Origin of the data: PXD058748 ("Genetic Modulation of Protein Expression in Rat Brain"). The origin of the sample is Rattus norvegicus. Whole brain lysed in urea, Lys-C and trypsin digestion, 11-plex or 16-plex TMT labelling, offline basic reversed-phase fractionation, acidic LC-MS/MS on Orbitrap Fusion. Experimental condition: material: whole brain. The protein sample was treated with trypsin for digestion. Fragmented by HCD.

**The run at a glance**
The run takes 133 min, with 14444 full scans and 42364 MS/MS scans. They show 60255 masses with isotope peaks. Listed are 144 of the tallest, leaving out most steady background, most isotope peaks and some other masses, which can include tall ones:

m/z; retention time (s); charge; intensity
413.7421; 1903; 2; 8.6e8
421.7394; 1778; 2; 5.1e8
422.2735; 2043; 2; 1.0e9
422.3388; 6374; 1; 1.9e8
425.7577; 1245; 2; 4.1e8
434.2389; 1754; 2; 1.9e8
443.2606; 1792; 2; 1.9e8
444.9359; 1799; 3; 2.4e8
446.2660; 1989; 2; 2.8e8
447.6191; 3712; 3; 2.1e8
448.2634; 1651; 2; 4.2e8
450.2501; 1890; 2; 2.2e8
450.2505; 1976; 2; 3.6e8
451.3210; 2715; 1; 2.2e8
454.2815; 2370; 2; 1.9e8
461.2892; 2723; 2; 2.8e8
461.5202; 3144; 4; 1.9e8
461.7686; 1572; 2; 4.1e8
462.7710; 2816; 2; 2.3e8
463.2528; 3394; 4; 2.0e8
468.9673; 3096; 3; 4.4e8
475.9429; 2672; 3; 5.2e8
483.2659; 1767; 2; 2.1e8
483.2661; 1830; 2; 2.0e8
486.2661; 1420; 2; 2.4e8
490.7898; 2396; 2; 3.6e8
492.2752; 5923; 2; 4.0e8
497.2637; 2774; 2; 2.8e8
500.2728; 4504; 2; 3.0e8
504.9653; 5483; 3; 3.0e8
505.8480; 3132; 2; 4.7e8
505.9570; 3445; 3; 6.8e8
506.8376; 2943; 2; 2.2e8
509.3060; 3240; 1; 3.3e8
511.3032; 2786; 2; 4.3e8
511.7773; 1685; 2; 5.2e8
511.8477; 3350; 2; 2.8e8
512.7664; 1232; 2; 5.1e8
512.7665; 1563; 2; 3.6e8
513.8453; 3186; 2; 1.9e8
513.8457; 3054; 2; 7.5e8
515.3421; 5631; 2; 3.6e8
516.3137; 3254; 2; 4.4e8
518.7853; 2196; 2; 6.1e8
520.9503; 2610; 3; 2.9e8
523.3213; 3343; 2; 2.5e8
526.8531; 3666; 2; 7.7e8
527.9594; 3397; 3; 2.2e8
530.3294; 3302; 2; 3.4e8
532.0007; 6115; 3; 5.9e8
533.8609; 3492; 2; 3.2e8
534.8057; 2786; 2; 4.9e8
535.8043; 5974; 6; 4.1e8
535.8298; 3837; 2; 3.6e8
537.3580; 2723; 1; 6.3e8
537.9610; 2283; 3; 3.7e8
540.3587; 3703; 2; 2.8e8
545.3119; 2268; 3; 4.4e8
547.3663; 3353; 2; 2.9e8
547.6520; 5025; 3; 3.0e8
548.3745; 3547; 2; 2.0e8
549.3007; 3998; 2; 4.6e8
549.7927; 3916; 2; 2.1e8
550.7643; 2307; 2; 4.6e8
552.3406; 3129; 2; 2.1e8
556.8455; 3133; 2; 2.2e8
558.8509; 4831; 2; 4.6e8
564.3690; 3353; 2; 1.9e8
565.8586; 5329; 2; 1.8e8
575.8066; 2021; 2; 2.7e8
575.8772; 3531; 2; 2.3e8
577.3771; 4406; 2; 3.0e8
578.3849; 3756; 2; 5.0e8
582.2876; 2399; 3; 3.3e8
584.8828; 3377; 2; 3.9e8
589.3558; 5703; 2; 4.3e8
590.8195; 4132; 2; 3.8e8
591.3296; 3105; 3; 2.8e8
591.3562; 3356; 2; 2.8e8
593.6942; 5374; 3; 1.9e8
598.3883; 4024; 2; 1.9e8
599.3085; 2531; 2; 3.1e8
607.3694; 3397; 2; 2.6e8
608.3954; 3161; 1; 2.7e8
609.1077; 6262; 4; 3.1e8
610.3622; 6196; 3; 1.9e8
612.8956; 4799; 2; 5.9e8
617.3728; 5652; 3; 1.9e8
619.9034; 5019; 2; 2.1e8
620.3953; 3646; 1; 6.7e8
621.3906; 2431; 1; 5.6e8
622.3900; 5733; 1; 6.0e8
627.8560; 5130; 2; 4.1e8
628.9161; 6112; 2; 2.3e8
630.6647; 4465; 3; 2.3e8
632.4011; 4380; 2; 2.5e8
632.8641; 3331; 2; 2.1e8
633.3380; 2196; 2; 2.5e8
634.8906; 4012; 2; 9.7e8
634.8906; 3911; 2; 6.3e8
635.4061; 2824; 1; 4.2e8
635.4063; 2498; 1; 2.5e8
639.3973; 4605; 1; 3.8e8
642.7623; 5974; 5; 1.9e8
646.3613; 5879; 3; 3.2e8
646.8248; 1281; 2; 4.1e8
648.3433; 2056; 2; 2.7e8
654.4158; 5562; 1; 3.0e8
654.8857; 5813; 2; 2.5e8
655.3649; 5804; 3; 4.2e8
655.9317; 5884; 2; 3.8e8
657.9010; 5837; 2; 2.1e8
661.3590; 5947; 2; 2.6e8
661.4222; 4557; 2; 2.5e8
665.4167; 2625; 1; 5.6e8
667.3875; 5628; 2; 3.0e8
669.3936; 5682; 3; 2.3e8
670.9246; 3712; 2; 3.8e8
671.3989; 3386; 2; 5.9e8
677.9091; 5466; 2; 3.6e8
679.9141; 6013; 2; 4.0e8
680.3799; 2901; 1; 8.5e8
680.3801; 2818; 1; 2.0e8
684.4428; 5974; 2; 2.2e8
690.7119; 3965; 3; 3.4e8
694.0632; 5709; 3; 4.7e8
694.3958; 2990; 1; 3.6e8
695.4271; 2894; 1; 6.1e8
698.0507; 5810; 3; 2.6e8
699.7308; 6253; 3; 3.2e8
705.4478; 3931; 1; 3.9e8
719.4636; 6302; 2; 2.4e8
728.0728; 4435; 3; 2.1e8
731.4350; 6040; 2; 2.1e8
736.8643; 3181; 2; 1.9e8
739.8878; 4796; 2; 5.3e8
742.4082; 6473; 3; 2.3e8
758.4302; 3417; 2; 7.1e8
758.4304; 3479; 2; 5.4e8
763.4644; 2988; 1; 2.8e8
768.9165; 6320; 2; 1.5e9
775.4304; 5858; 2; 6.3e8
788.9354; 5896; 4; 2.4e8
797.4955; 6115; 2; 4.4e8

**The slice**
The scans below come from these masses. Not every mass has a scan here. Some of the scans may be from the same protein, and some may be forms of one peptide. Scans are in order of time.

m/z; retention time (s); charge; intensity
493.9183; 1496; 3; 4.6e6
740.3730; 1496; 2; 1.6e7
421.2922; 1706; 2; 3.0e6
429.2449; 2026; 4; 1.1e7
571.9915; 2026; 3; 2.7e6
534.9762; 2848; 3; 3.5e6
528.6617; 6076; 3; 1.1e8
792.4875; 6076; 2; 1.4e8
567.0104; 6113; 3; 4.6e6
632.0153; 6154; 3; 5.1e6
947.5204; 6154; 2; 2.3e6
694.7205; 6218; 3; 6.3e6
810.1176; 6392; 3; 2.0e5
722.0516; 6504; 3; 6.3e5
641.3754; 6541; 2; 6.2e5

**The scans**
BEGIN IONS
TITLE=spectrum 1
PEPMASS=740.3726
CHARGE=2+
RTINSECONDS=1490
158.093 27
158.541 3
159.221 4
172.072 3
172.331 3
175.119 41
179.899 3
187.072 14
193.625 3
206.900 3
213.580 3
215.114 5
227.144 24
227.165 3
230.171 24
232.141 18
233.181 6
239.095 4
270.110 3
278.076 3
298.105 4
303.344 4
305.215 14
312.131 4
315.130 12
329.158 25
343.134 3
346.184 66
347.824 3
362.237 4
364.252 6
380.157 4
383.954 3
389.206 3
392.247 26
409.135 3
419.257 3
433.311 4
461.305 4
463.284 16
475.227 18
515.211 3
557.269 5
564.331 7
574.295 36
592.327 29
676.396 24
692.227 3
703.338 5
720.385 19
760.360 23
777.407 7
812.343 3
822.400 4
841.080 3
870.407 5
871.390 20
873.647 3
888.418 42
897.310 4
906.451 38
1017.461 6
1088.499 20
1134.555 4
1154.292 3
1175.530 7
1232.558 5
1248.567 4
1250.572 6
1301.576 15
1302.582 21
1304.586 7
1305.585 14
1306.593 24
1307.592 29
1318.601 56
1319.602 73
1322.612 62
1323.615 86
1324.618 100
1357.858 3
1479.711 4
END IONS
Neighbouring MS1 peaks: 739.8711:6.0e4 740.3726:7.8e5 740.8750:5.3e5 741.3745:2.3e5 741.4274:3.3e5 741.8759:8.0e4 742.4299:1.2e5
Top candidate: (tmtpro)-SAEQGEVENGR, 99%
What each peak is: 346.184 is y3, 888.418 is y8, 175.119 is y1, 906.451 is b6, 574.295 is y5, 592.327 is b3, 158.093 is y1-NH3, 392.247 is b1, 329.158 is y3-NH3, 760.360 is y7, 1088.499 is y10, 871.390 is y8-NH3, 720.385 is b4, 475.227 is y4, 232.141 is y2, 463.284 is b2, 305.215 is intact tag, 187.072 is internal GE, 315.130 is internal EQG, 777.407 is b5, 564.331 is a3, 364.252 is a1, 1017.461 is y9, 870.407 is y8-H2O, 215.114 is y2-NH3, 703.338 is y6, 557.269 is y5-NH3, 1134.555 is b8, 172.072 is internal NG

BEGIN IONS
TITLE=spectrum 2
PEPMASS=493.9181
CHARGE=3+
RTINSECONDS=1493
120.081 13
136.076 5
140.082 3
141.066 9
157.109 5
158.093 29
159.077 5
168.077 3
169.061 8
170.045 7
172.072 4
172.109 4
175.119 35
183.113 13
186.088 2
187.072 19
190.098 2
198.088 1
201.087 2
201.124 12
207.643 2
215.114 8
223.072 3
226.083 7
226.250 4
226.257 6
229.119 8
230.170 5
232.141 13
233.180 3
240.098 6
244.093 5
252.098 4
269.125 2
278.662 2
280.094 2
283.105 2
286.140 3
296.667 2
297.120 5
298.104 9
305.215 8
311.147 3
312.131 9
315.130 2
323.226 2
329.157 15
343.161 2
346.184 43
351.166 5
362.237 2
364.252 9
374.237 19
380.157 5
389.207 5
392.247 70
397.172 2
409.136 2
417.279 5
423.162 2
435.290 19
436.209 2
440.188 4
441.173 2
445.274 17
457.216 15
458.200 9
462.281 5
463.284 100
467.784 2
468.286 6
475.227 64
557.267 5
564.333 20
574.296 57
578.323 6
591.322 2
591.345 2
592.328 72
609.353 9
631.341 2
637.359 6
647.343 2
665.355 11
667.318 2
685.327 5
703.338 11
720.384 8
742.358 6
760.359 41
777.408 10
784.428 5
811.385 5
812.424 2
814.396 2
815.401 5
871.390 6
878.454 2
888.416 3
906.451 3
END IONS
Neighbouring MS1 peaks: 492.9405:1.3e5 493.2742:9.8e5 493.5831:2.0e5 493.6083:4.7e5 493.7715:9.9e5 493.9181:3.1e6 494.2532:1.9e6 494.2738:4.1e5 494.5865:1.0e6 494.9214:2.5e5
Same neutral mass as scan 1, at another charge and at about the same time. The peaks in common include scan 1's y1, y2, y3, y4, y5, y6, y7 and y8.
Top candidate: (tmtpro)-SAEQGEVENGR, 99%
What each peak is: 463.284 is b2, 592.328 is b3, 392.247 is b1, 475.227 is y4, 574.296 is y5, 346.184 is y3, 760.359 is y7, 175.119 is y1, 158.093 is y1-NH3, 564.333 is a3, 187.072 is internal GE, 435.290 is a2, 445.274 is b2-H2O, 329.157 is y3-NH3, 457.216 is y4-H2O, 232.141 is y2, 201.124 is internal EV-CO, 703.338 is y6, 777.408 is b5, 458.200 is y4-NH3, 364.252 is a1, 169.061 is internal GE-H2O, 305.215 is intact tag, 215.114 is y2-NH3, 229.119 is internal EV, 720.384 is b4, 226.083 is internal EN-H2O, 871.390 is y8-NH3, 685.327 is y6-H2O, 244.093 is internal EN, 159.077 is internal GE-CO, 557.267 is y5-NH3, 157.109 is y1-H2O, 297.120 is internal EQG-H2O, 172.072 is internal NG, 286.140 is internal GEV, 906.451 is b6, 888.416 is y8, 878.454 is a6, 315.130 is internal EQG, 201.087 is internal AE, 343.161 is internal VEN, 186.088 is internal QG

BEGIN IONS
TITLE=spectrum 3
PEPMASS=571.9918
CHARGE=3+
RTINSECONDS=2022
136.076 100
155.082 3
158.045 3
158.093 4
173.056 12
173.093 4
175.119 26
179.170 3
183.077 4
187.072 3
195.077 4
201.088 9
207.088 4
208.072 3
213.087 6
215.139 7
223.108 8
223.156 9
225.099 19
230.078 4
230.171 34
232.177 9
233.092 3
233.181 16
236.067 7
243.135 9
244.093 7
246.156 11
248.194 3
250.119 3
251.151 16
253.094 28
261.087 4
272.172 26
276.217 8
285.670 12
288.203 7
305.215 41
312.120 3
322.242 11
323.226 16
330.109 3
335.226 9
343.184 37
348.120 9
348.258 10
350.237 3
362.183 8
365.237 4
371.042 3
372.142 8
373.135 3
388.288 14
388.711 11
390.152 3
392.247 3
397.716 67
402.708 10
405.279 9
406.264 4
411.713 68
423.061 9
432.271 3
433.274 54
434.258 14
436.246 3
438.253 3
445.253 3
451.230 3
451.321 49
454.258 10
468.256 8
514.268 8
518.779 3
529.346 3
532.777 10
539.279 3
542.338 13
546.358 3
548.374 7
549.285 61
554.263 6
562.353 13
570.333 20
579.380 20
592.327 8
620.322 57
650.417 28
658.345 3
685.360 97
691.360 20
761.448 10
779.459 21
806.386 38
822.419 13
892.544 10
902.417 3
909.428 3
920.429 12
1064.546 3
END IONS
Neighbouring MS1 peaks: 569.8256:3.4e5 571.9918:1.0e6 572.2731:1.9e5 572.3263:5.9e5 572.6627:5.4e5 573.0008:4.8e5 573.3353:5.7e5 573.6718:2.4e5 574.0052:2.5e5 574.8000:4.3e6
Top candidate: (tmtpro)-QHDHLEAQK(tmtpro), 99%
What each peak is: 685.360 is b3, 411.713 is b4++, 433.274 is b1, 451.321 is y1, 305.215 is intact tag, 343.184 is b3++, 650.417 is y3, 779.459 is y4, 579.380 is y2, 570.333 is b2, 562.353 is y2-NH3, 542.338 is a2, 822.419 is b4, 285.670 is b2++, 892.544 is y5, 532.777 is b6++, 402.708 is b4-H2O++, 761.448 is y4-H2O, 405.279 is a1, 468.256 is b5++, 390.152 is internal HDH, 1064.546 is b6, 451.230 is internal HLEA

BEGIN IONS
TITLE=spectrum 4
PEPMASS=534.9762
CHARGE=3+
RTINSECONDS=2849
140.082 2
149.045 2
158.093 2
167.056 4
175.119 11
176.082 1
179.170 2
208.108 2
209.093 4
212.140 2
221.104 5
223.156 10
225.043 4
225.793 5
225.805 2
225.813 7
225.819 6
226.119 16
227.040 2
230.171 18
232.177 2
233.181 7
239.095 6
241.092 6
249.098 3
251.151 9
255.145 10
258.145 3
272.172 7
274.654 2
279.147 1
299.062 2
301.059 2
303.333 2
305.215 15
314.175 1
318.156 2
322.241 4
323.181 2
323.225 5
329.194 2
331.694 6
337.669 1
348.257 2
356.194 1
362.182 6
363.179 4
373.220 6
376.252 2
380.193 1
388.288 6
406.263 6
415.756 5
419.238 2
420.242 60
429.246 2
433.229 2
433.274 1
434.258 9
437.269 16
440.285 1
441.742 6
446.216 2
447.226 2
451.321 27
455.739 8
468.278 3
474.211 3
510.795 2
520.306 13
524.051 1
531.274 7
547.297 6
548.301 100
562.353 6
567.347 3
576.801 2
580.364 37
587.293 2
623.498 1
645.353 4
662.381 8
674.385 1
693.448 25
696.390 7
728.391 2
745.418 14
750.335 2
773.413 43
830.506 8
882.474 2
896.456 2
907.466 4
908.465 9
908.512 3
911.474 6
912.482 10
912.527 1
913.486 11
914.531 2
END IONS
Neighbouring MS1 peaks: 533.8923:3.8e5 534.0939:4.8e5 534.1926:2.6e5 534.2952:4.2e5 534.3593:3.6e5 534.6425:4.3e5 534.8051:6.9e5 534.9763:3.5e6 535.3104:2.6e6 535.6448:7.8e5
Top candidate: (tmtpro)-DQPQHLEK(tmtpro), 99%
What each peak is: 548.301 is b2, 420.242 is b1, 773.413 is b4, 580.364 is y2, 451.321 is y1, 693.448 is y3, 226.119 is internal QP, 305.215 is intact tag, 745.418 is a4, 520.306 is a2, 223.156 is internal HL-CO, 251.151 is internal HL, 455.739 is b5++, 830.506 is y4, 531.274 is b2-NH3, 562.353 is y2-H2O, 362.182 is internal HLE-H2O, 415.756 is y4++, 645.353 is b3, 363.179 is internal PQH, 447.226 is b5-NH3++, 576.801 is b7++, 380.193 is internal HLE

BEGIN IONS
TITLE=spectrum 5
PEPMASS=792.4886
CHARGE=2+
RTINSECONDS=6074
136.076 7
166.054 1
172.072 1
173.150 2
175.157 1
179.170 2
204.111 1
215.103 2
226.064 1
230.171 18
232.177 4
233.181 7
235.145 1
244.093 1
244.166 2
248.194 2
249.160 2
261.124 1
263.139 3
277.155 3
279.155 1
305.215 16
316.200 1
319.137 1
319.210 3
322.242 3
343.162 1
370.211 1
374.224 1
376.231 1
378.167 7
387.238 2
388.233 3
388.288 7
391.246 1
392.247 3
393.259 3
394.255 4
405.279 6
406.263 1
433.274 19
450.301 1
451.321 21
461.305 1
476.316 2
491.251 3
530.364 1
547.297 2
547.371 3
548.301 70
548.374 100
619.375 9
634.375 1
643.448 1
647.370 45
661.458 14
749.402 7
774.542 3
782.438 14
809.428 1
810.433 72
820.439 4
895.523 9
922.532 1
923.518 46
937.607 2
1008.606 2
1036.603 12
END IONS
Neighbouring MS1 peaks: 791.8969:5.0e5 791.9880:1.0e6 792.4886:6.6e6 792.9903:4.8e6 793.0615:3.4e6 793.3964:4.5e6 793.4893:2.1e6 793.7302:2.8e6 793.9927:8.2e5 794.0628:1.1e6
Top candidate: (tmtpro)-QDVYLLPK(tmtpro), 99%
What each peak is: 548.374 is y2, 810.433 is b4, 548.301 is b2, 923.518 is b5, 647.370 is b3, 451.321 is y1, 433.274 is b1, 305.215 is intact tag, 782.438 is a4, 661.458 is y3, 1036.603 is b6, 619.375 is a3, 895.523 is a5, 378.167 is internal DVY, 136.076 is Imm-Y, 405.279 is a1, 774.542 is y4, 491.251 is internal DVYL, 263.139 is internal VY, 277.155 is internal YL, 937.607 is y5, 1008.606 is a6, 249.160 is internal YL-CO, 215.103 is internal DV, 643.448 is y3-H2O, 530.364 is y2-H2O, 235.145 is internal VY-CO

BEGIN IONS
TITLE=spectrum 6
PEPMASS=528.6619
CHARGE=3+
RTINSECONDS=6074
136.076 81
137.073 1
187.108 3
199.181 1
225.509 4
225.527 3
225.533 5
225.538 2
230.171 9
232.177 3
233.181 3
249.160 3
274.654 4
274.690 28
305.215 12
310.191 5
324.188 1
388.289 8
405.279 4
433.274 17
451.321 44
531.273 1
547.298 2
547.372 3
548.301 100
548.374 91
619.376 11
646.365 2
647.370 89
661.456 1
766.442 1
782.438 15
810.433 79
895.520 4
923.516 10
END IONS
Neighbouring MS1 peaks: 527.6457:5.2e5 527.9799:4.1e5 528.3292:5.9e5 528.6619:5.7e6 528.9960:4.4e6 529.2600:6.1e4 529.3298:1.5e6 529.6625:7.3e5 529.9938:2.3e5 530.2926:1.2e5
Same neutral mass as scan 5, in a different charge state and at about the same time. Shared peaks include scan 5's b1, b2, b3, b4, b5, y1, y2 and y3.
Top candidate: (tmtpro)-QDVYLLPK(tmtpro), 99%
What each peak is: 548.301 is b2, 548.374 is y2, 647.370 is b3, 136.076 is Imm-Y, 810.433 is b4, 451.321 is y1, 274.690 is y2++, 433.274 is b1, 782.438 is a4, 305.215 is intact tag, 619.376 is a3, 923.516 is b5, 405.279 is a1, 895.520 is a5, 531.273 is b2-NH3, 661.456 is y3

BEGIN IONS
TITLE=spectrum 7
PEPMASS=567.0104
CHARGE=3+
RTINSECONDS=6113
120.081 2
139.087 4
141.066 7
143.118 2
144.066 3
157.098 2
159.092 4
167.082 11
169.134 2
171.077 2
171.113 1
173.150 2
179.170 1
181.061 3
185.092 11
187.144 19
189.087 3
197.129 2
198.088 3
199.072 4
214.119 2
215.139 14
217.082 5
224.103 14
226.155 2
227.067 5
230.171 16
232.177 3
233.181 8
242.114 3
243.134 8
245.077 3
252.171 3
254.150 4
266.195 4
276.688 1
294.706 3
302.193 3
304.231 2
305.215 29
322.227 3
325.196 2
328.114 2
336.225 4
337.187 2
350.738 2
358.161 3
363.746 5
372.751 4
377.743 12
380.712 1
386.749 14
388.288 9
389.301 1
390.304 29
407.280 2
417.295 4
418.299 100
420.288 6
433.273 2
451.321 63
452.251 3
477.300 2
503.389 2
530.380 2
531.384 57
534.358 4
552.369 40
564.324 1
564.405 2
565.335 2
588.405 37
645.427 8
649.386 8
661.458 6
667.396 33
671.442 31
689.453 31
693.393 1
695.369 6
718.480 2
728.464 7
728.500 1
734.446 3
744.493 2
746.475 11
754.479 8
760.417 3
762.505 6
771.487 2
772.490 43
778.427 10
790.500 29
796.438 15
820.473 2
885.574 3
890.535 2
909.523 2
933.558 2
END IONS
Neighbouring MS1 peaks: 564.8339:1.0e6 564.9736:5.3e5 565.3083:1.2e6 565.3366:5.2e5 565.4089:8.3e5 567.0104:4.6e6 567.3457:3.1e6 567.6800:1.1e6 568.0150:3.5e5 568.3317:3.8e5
Top candidate: (tmtpro)-ILGTTLEDTK(tmtpro), 99%
What each peak is: 418.299 is b1, 451.321 is y1, 531.384 is b2, 772.490 is b5-H2O, 552.369 is y2, 588.405 is b3, 667.396 is y3, 671.442 is b4-H2O, 689.453 is b4, 390.304 is a1, 790.500 is b5, 305.215 is intact tag, 187.144 is internal TL-CO, 796.438 is y4, 215.139 is internal TL, 778.427 is y4-H2O, 649.386 is y3-H2O, 243.134 is internal LE, 661.458 is a4, 762.505 is a5, 217.082 is internal DT, 227.067 is internal ED-H2O, 199.072 is internal DT-H2O, 534.358 is y2-H2O, 245.077 is internal ED, 189.087 is internal DT-CO, 358.161 is internal LED, 885.574 is b6-H2O, 143.118 is internal LG-CO, 503.389 is a2, 909.523 is y5, 325.196 is y3-H2O++, 197.129 is internal TL-H2O, 171.113 is internal LG, 276.688 is y2++

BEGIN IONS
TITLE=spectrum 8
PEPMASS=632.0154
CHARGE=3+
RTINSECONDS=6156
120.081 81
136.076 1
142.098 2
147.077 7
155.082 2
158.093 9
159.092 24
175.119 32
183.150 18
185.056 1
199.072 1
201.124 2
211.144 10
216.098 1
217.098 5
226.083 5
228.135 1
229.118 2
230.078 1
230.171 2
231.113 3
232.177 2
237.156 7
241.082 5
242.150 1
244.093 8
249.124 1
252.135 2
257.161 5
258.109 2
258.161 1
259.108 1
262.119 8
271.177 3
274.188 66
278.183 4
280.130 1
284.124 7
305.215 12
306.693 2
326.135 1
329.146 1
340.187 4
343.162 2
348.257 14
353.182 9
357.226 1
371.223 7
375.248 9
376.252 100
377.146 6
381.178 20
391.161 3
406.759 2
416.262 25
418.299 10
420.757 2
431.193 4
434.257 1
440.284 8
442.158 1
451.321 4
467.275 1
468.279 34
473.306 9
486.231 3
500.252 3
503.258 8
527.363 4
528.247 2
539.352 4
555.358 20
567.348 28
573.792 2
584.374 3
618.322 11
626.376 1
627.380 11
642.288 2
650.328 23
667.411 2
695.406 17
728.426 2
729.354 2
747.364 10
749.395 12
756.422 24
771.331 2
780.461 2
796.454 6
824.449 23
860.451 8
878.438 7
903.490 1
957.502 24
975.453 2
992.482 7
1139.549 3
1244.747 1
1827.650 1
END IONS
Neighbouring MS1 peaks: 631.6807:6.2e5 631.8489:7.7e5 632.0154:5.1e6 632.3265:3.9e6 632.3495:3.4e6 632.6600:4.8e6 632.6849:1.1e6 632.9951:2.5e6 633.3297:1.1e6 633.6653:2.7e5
Top candidate: (tmtpro)-YVQELPLESDGALR, 99%
What each peak is: 468.279 is b1, 175.119 is y1, 567.348 is b2, 416.262 is y4, 957.502 is y9, 824.449 is b4, 695.406 is b3, 305.215 is intact tag, 618.322 is y6, 747.364 is y7, 158.093 is y1-NH3, 244.093 is internal DGA, 860.451 is y8, 440.284 is a1, 796.454 is a4, 340.187 is internal ELP, 539.352 is a2, 271.177 is y2-NH3, 729.354 is y7-H2O, 667.411 is a3, 242.150 is internal GAL, 136.076 is Imm-Y

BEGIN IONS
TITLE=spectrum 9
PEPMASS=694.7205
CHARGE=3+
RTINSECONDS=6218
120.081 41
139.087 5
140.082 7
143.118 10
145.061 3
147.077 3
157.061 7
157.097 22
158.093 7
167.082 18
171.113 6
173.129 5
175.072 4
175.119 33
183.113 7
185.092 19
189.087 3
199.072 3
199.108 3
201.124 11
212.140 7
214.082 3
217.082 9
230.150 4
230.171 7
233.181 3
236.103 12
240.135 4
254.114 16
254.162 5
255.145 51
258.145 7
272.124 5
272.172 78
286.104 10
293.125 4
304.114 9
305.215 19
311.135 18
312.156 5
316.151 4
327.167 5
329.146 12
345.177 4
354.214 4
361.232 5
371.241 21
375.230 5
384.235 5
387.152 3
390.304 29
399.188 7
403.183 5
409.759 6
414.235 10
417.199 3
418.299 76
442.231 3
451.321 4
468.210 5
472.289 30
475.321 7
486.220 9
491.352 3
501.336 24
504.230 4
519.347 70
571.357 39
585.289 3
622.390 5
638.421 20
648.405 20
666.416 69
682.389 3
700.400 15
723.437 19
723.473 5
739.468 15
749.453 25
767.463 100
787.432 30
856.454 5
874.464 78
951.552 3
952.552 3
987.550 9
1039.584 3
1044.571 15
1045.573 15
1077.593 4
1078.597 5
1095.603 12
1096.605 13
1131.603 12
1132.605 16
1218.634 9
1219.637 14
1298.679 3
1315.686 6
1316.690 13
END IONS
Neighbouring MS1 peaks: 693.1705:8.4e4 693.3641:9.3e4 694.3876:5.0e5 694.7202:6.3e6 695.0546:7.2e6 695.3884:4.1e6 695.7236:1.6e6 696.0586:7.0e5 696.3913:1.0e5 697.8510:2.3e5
Top candidate: (tmtpro)-ITFTPSSGISSEVTVPR, 99%
What each peak is: 767.463 is b4, 874.464 is y8, 272.172 is y2, 418.299 is b1, 519.347 is b2, 666.416 is b3, 255.145 is y2-NH3, 120.081 is Imm-F, 571.357 is y5, 175.119 is y1, 472.289 is y4, 787.432 is y7, 390.304 is a1, 749.453 is b4-H2O, 501.336 is b2-H2O, 157.097 is internal PS-CO, 371.241 is y3, 638.421 is a3, 648.405 is b3-H2O, 305.215 is intact tag, 185.092 is internal PS, 167.082 is internal PS-H2O, 254.114 is internal PSS-H2O, 1132.605 is y11 13C, 700.400 is y6, 1045.573 is y10 13C, 1044.571 is y10, 739.468 is a4, 1096.605 is b8 13C, 1095.603 is b8, 1131.603 is y11, 329.146 is internal PSSG, 201.124 is internal IS, 143.118 is internal GI-CO, 286.104 is internal SSE-H2O, 987.550 is y9, 217.082 is internal SE, 304.114 is internal SSE, 1218.634 is y12, 158.093 is y1-NH3, 258.145 is internal SGI, 183.113 is internal IS-H2O, 157.061 is internal SS-H2O, 1315.686 is y13, 171.113 is internal GI, 856.454 is y8-H2O, 272.124 is internal PSS, 173.129 is internal IS-CO, 254.162 is y2-H2O, 1078.597 is b8-H2O 13C, 403.183 is internal SSEV, 354.214 is y3-NH3, 175.072 is internal SS, 1077.593 is b8-H2O, 345.177 is internal SSGI, 316.151 is internal SEV, 240.135 is internal SGI-H2O, 417.199 is internal ISSE, 491.352 is a2, 145.061 is internal SG, 199.072 is internal SE-H2O, 952.552 is b6 13C, 951.552 is b6, 199.108 is internal TP, 442.231 is internal PSSGI, 189.087 is internal SE-CO, 682.389 is y6-H2O, 147.077 is internal SS-CO

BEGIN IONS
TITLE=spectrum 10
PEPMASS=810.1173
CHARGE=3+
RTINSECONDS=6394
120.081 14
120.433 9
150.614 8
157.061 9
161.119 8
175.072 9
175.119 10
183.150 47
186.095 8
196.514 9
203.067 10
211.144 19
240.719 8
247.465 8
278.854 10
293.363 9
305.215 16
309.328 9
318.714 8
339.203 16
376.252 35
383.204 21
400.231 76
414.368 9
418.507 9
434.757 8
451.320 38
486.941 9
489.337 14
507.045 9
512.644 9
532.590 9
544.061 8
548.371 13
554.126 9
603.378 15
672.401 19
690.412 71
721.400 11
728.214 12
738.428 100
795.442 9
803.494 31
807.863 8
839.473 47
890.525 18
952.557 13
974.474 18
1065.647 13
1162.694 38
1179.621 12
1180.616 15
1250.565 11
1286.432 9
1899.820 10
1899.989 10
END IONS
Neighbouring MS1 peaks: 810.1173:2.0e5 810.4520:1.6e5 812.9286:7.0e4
Top candidate: (tmtpro)-ALGGSLSSSDSPLLTPLQPGAR, 99%
What each peak is: 738.428 is y7, 400.231 is y4, 690.412 is b5, 839.473 is y8, 183.150 is internal PL-CO, 1162.694 is y11, 376.252 is b1, 803.494 is b6, 383.204 is y4-NH3, 672.401 is b5-H2O, 211.144 is internal PL, 890.525 is b7, 339.203 is internal PLQ, 305.215 is intact tag, 603.378 is b4, 1180.616 is b10 13C, 489.337 is b2, 952.557 is y9, 1065.647 is y10, 1179.621 is b10, 721.400 is y7-NH3, 175.119 is y1, 203.067 is internal SD, 175.072 is internal SS, 157.061 is internal SS-H2O

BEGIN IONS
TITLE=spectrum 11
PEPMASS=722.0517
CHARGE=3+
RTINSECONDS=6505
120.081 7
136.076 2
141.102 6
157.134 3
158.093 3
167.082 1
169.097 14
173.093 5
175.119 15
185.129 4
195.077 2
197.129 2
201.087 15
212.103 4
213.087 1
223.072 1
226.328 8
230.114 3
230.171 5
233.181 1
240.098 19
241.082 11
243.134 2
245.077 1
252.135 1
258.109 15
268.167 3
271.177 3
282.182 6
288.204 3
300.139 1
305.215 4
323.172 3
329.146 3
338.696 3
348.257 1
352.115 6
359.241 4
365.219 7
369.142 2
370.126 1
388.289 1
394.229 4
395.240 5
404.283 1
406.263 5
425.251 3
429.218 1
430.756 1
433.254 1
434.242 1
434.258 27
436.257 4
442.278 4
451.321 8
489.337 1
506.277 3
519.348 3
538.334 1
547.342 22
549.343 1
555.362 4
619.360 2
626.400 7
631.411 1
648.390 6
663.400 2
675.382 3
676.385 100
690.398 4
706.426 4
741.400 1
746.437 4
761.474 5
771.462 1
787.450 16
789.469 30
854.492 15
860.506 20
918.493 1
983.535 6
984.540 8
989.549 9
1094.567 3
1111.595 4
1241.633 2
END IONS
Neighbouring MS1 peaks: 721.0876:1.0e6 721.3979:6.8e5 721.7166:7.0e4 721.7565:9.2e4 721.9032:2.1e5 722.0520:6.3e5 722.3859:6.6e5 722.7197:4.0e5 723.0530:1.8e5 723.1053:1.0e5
Top candidate: (tmtpro)-EIEIAEQEMPALM(ox)ALR, 99%
What each peak is: 676.385 is b3, 789.469 is b4, 434.258 is b1, 547.342 is b2, 860.506 is b5, 240.098 is internal EQ-H2O, 787.450 is y7, 854.492 is y8-CH4SO, 175.119 is y1, 201.087 is internal AE, 258.109 is internal EQ, 169.097 is internal PA, 989.549 is b6, 626.400 is y6-CH4SO, 983.535 is y9-CH4SO, 648.390 is a3, 282.182 is internal PAL, 141.102 is internal PA-CO, 173.093 is internal AE-CO, 761.474 is a4, 406.263 is a1, 394.229 is y7++, 305.215 is intact tag, 442.278 is y4-CH4SO, 555.362 is y5-CH4SO, 690.398 is y6, 1111.595 is y10-CH4SO, 359.241 is y3, 185.129 is internal IA, 519.348 is a2, 230.114 is internal EQ-CO, 329.146 is internal AEQ, 158.093 is y1-NH3, 288.204 is y2, 271.177 is y2-NH3, 506.277 is y4, 157.134 is internal IA-CO, 243.134 is internal IE, 619.360 is y5, 300.139 is internal MPA, 429.218 is internal PALM(ox), 918.493 is y8, 771.462 is b4-H2O

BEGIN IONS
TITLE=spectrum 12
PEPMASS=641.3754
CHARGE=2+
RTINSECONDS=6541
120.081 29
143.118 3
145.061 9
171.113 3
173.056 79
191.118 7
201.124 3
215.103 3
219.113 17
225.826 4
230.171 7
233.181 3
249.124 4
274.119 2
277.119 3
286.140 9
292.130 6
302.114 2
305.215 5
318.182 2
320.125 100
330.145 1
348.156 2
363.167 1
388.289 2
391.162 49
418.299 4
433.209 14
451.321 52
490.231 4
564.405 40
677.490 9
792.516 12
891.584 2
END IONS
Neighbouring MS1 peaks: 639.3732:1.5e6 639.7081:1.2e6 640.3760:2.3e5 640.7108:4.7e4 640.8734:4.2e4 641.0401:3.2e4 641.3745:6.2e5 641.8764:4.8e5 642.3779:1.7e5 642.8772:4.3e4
Top candidate: (ac)-NYAVVELK(tmtpro), 99%
What each peak is: 320.125 is b2, 451.321 is y1, 391.162 is b3, 564.405 is y2, 792.516 is y4, 292.130 is a2, 305.215 is intact tag, 490.231 is b4, 143.118 is internal AV-CO, 171.113 is internal AV, 302.114 is b2-H2O, 891.584 is y5, 363.167 is a3

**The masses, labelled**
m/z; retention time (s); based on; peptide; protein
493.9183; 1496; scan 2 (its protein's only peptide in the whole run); (tmtpro)-SAEQGEVENGR; Trappc6b (rests on one peptide)
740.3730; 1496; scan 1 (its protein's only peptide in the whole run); (tmtpro)-SAEQGEVENGR; Trappc6b (rests on one peptide)
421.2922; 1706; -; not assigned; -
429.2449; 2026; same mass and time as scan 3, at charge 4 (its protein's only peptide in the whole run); (tmtpro)-QHDHLEAQK(tmtpro); Nucb2 (rests on one peptide)
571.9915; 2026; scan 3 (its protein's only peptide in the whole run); (tmtpro)-QHDHLEAQK(tmtpro); Nucb2 (rests on one peptide)
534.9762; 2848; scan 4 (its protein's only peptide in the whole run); (tmtpro)-DQPQHLEK(tmtpro); Plekha7 (rests on one peptide)
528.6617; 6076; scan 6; (tmtpro)-QDVYLLPK(tmtpro); Ahcyl2
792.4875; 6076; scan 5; (tmtpro)-QDVYLLPK(tmtpro); Ahcyl2
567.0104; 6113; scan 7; (tmtpro)-ILGTTLEDTK(tmtpro); Vwa5a
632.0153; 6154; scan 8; (tmtpro)-YVQELPLESDGALR; Vwa5a
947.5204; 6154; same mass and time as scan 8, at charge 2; (tmtpro)-YVQELPLESDGALR; Vwa5a
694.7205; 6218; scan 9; (tmtpro)-ITFTPSSGISSEVTVPR; Tnr
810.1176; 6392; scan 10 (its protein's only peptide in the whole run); (tmtpro)-ALGGSLSSSDSPLLTPLQPGAR; Hcn4 (rests on one peptide)
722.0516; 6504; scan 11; (tmtpro)-EIEIAEQEMPALM(ox)ALR; Ahcyl2
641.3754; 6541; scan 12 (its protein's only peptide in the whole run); (ac)-NYAVVELK(tmtpro); Nkain2 (rests on one peptide)

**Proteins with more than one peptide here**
- Scans 5, 6 and 11: 2 peptides of Adenosylhomocysteinase-like 2 (Ahcyl2, A0A8I6ABA9). These scans cover residues 238-253 and 598-605 of its 649 residues.
- Scans 7 and 8: 2 peptides of von Willebrand factor A domain-containing protein 5A (Vwa5a, Q75WE7). These scans cover residues 129-142 and 713-722 of its 822 residues.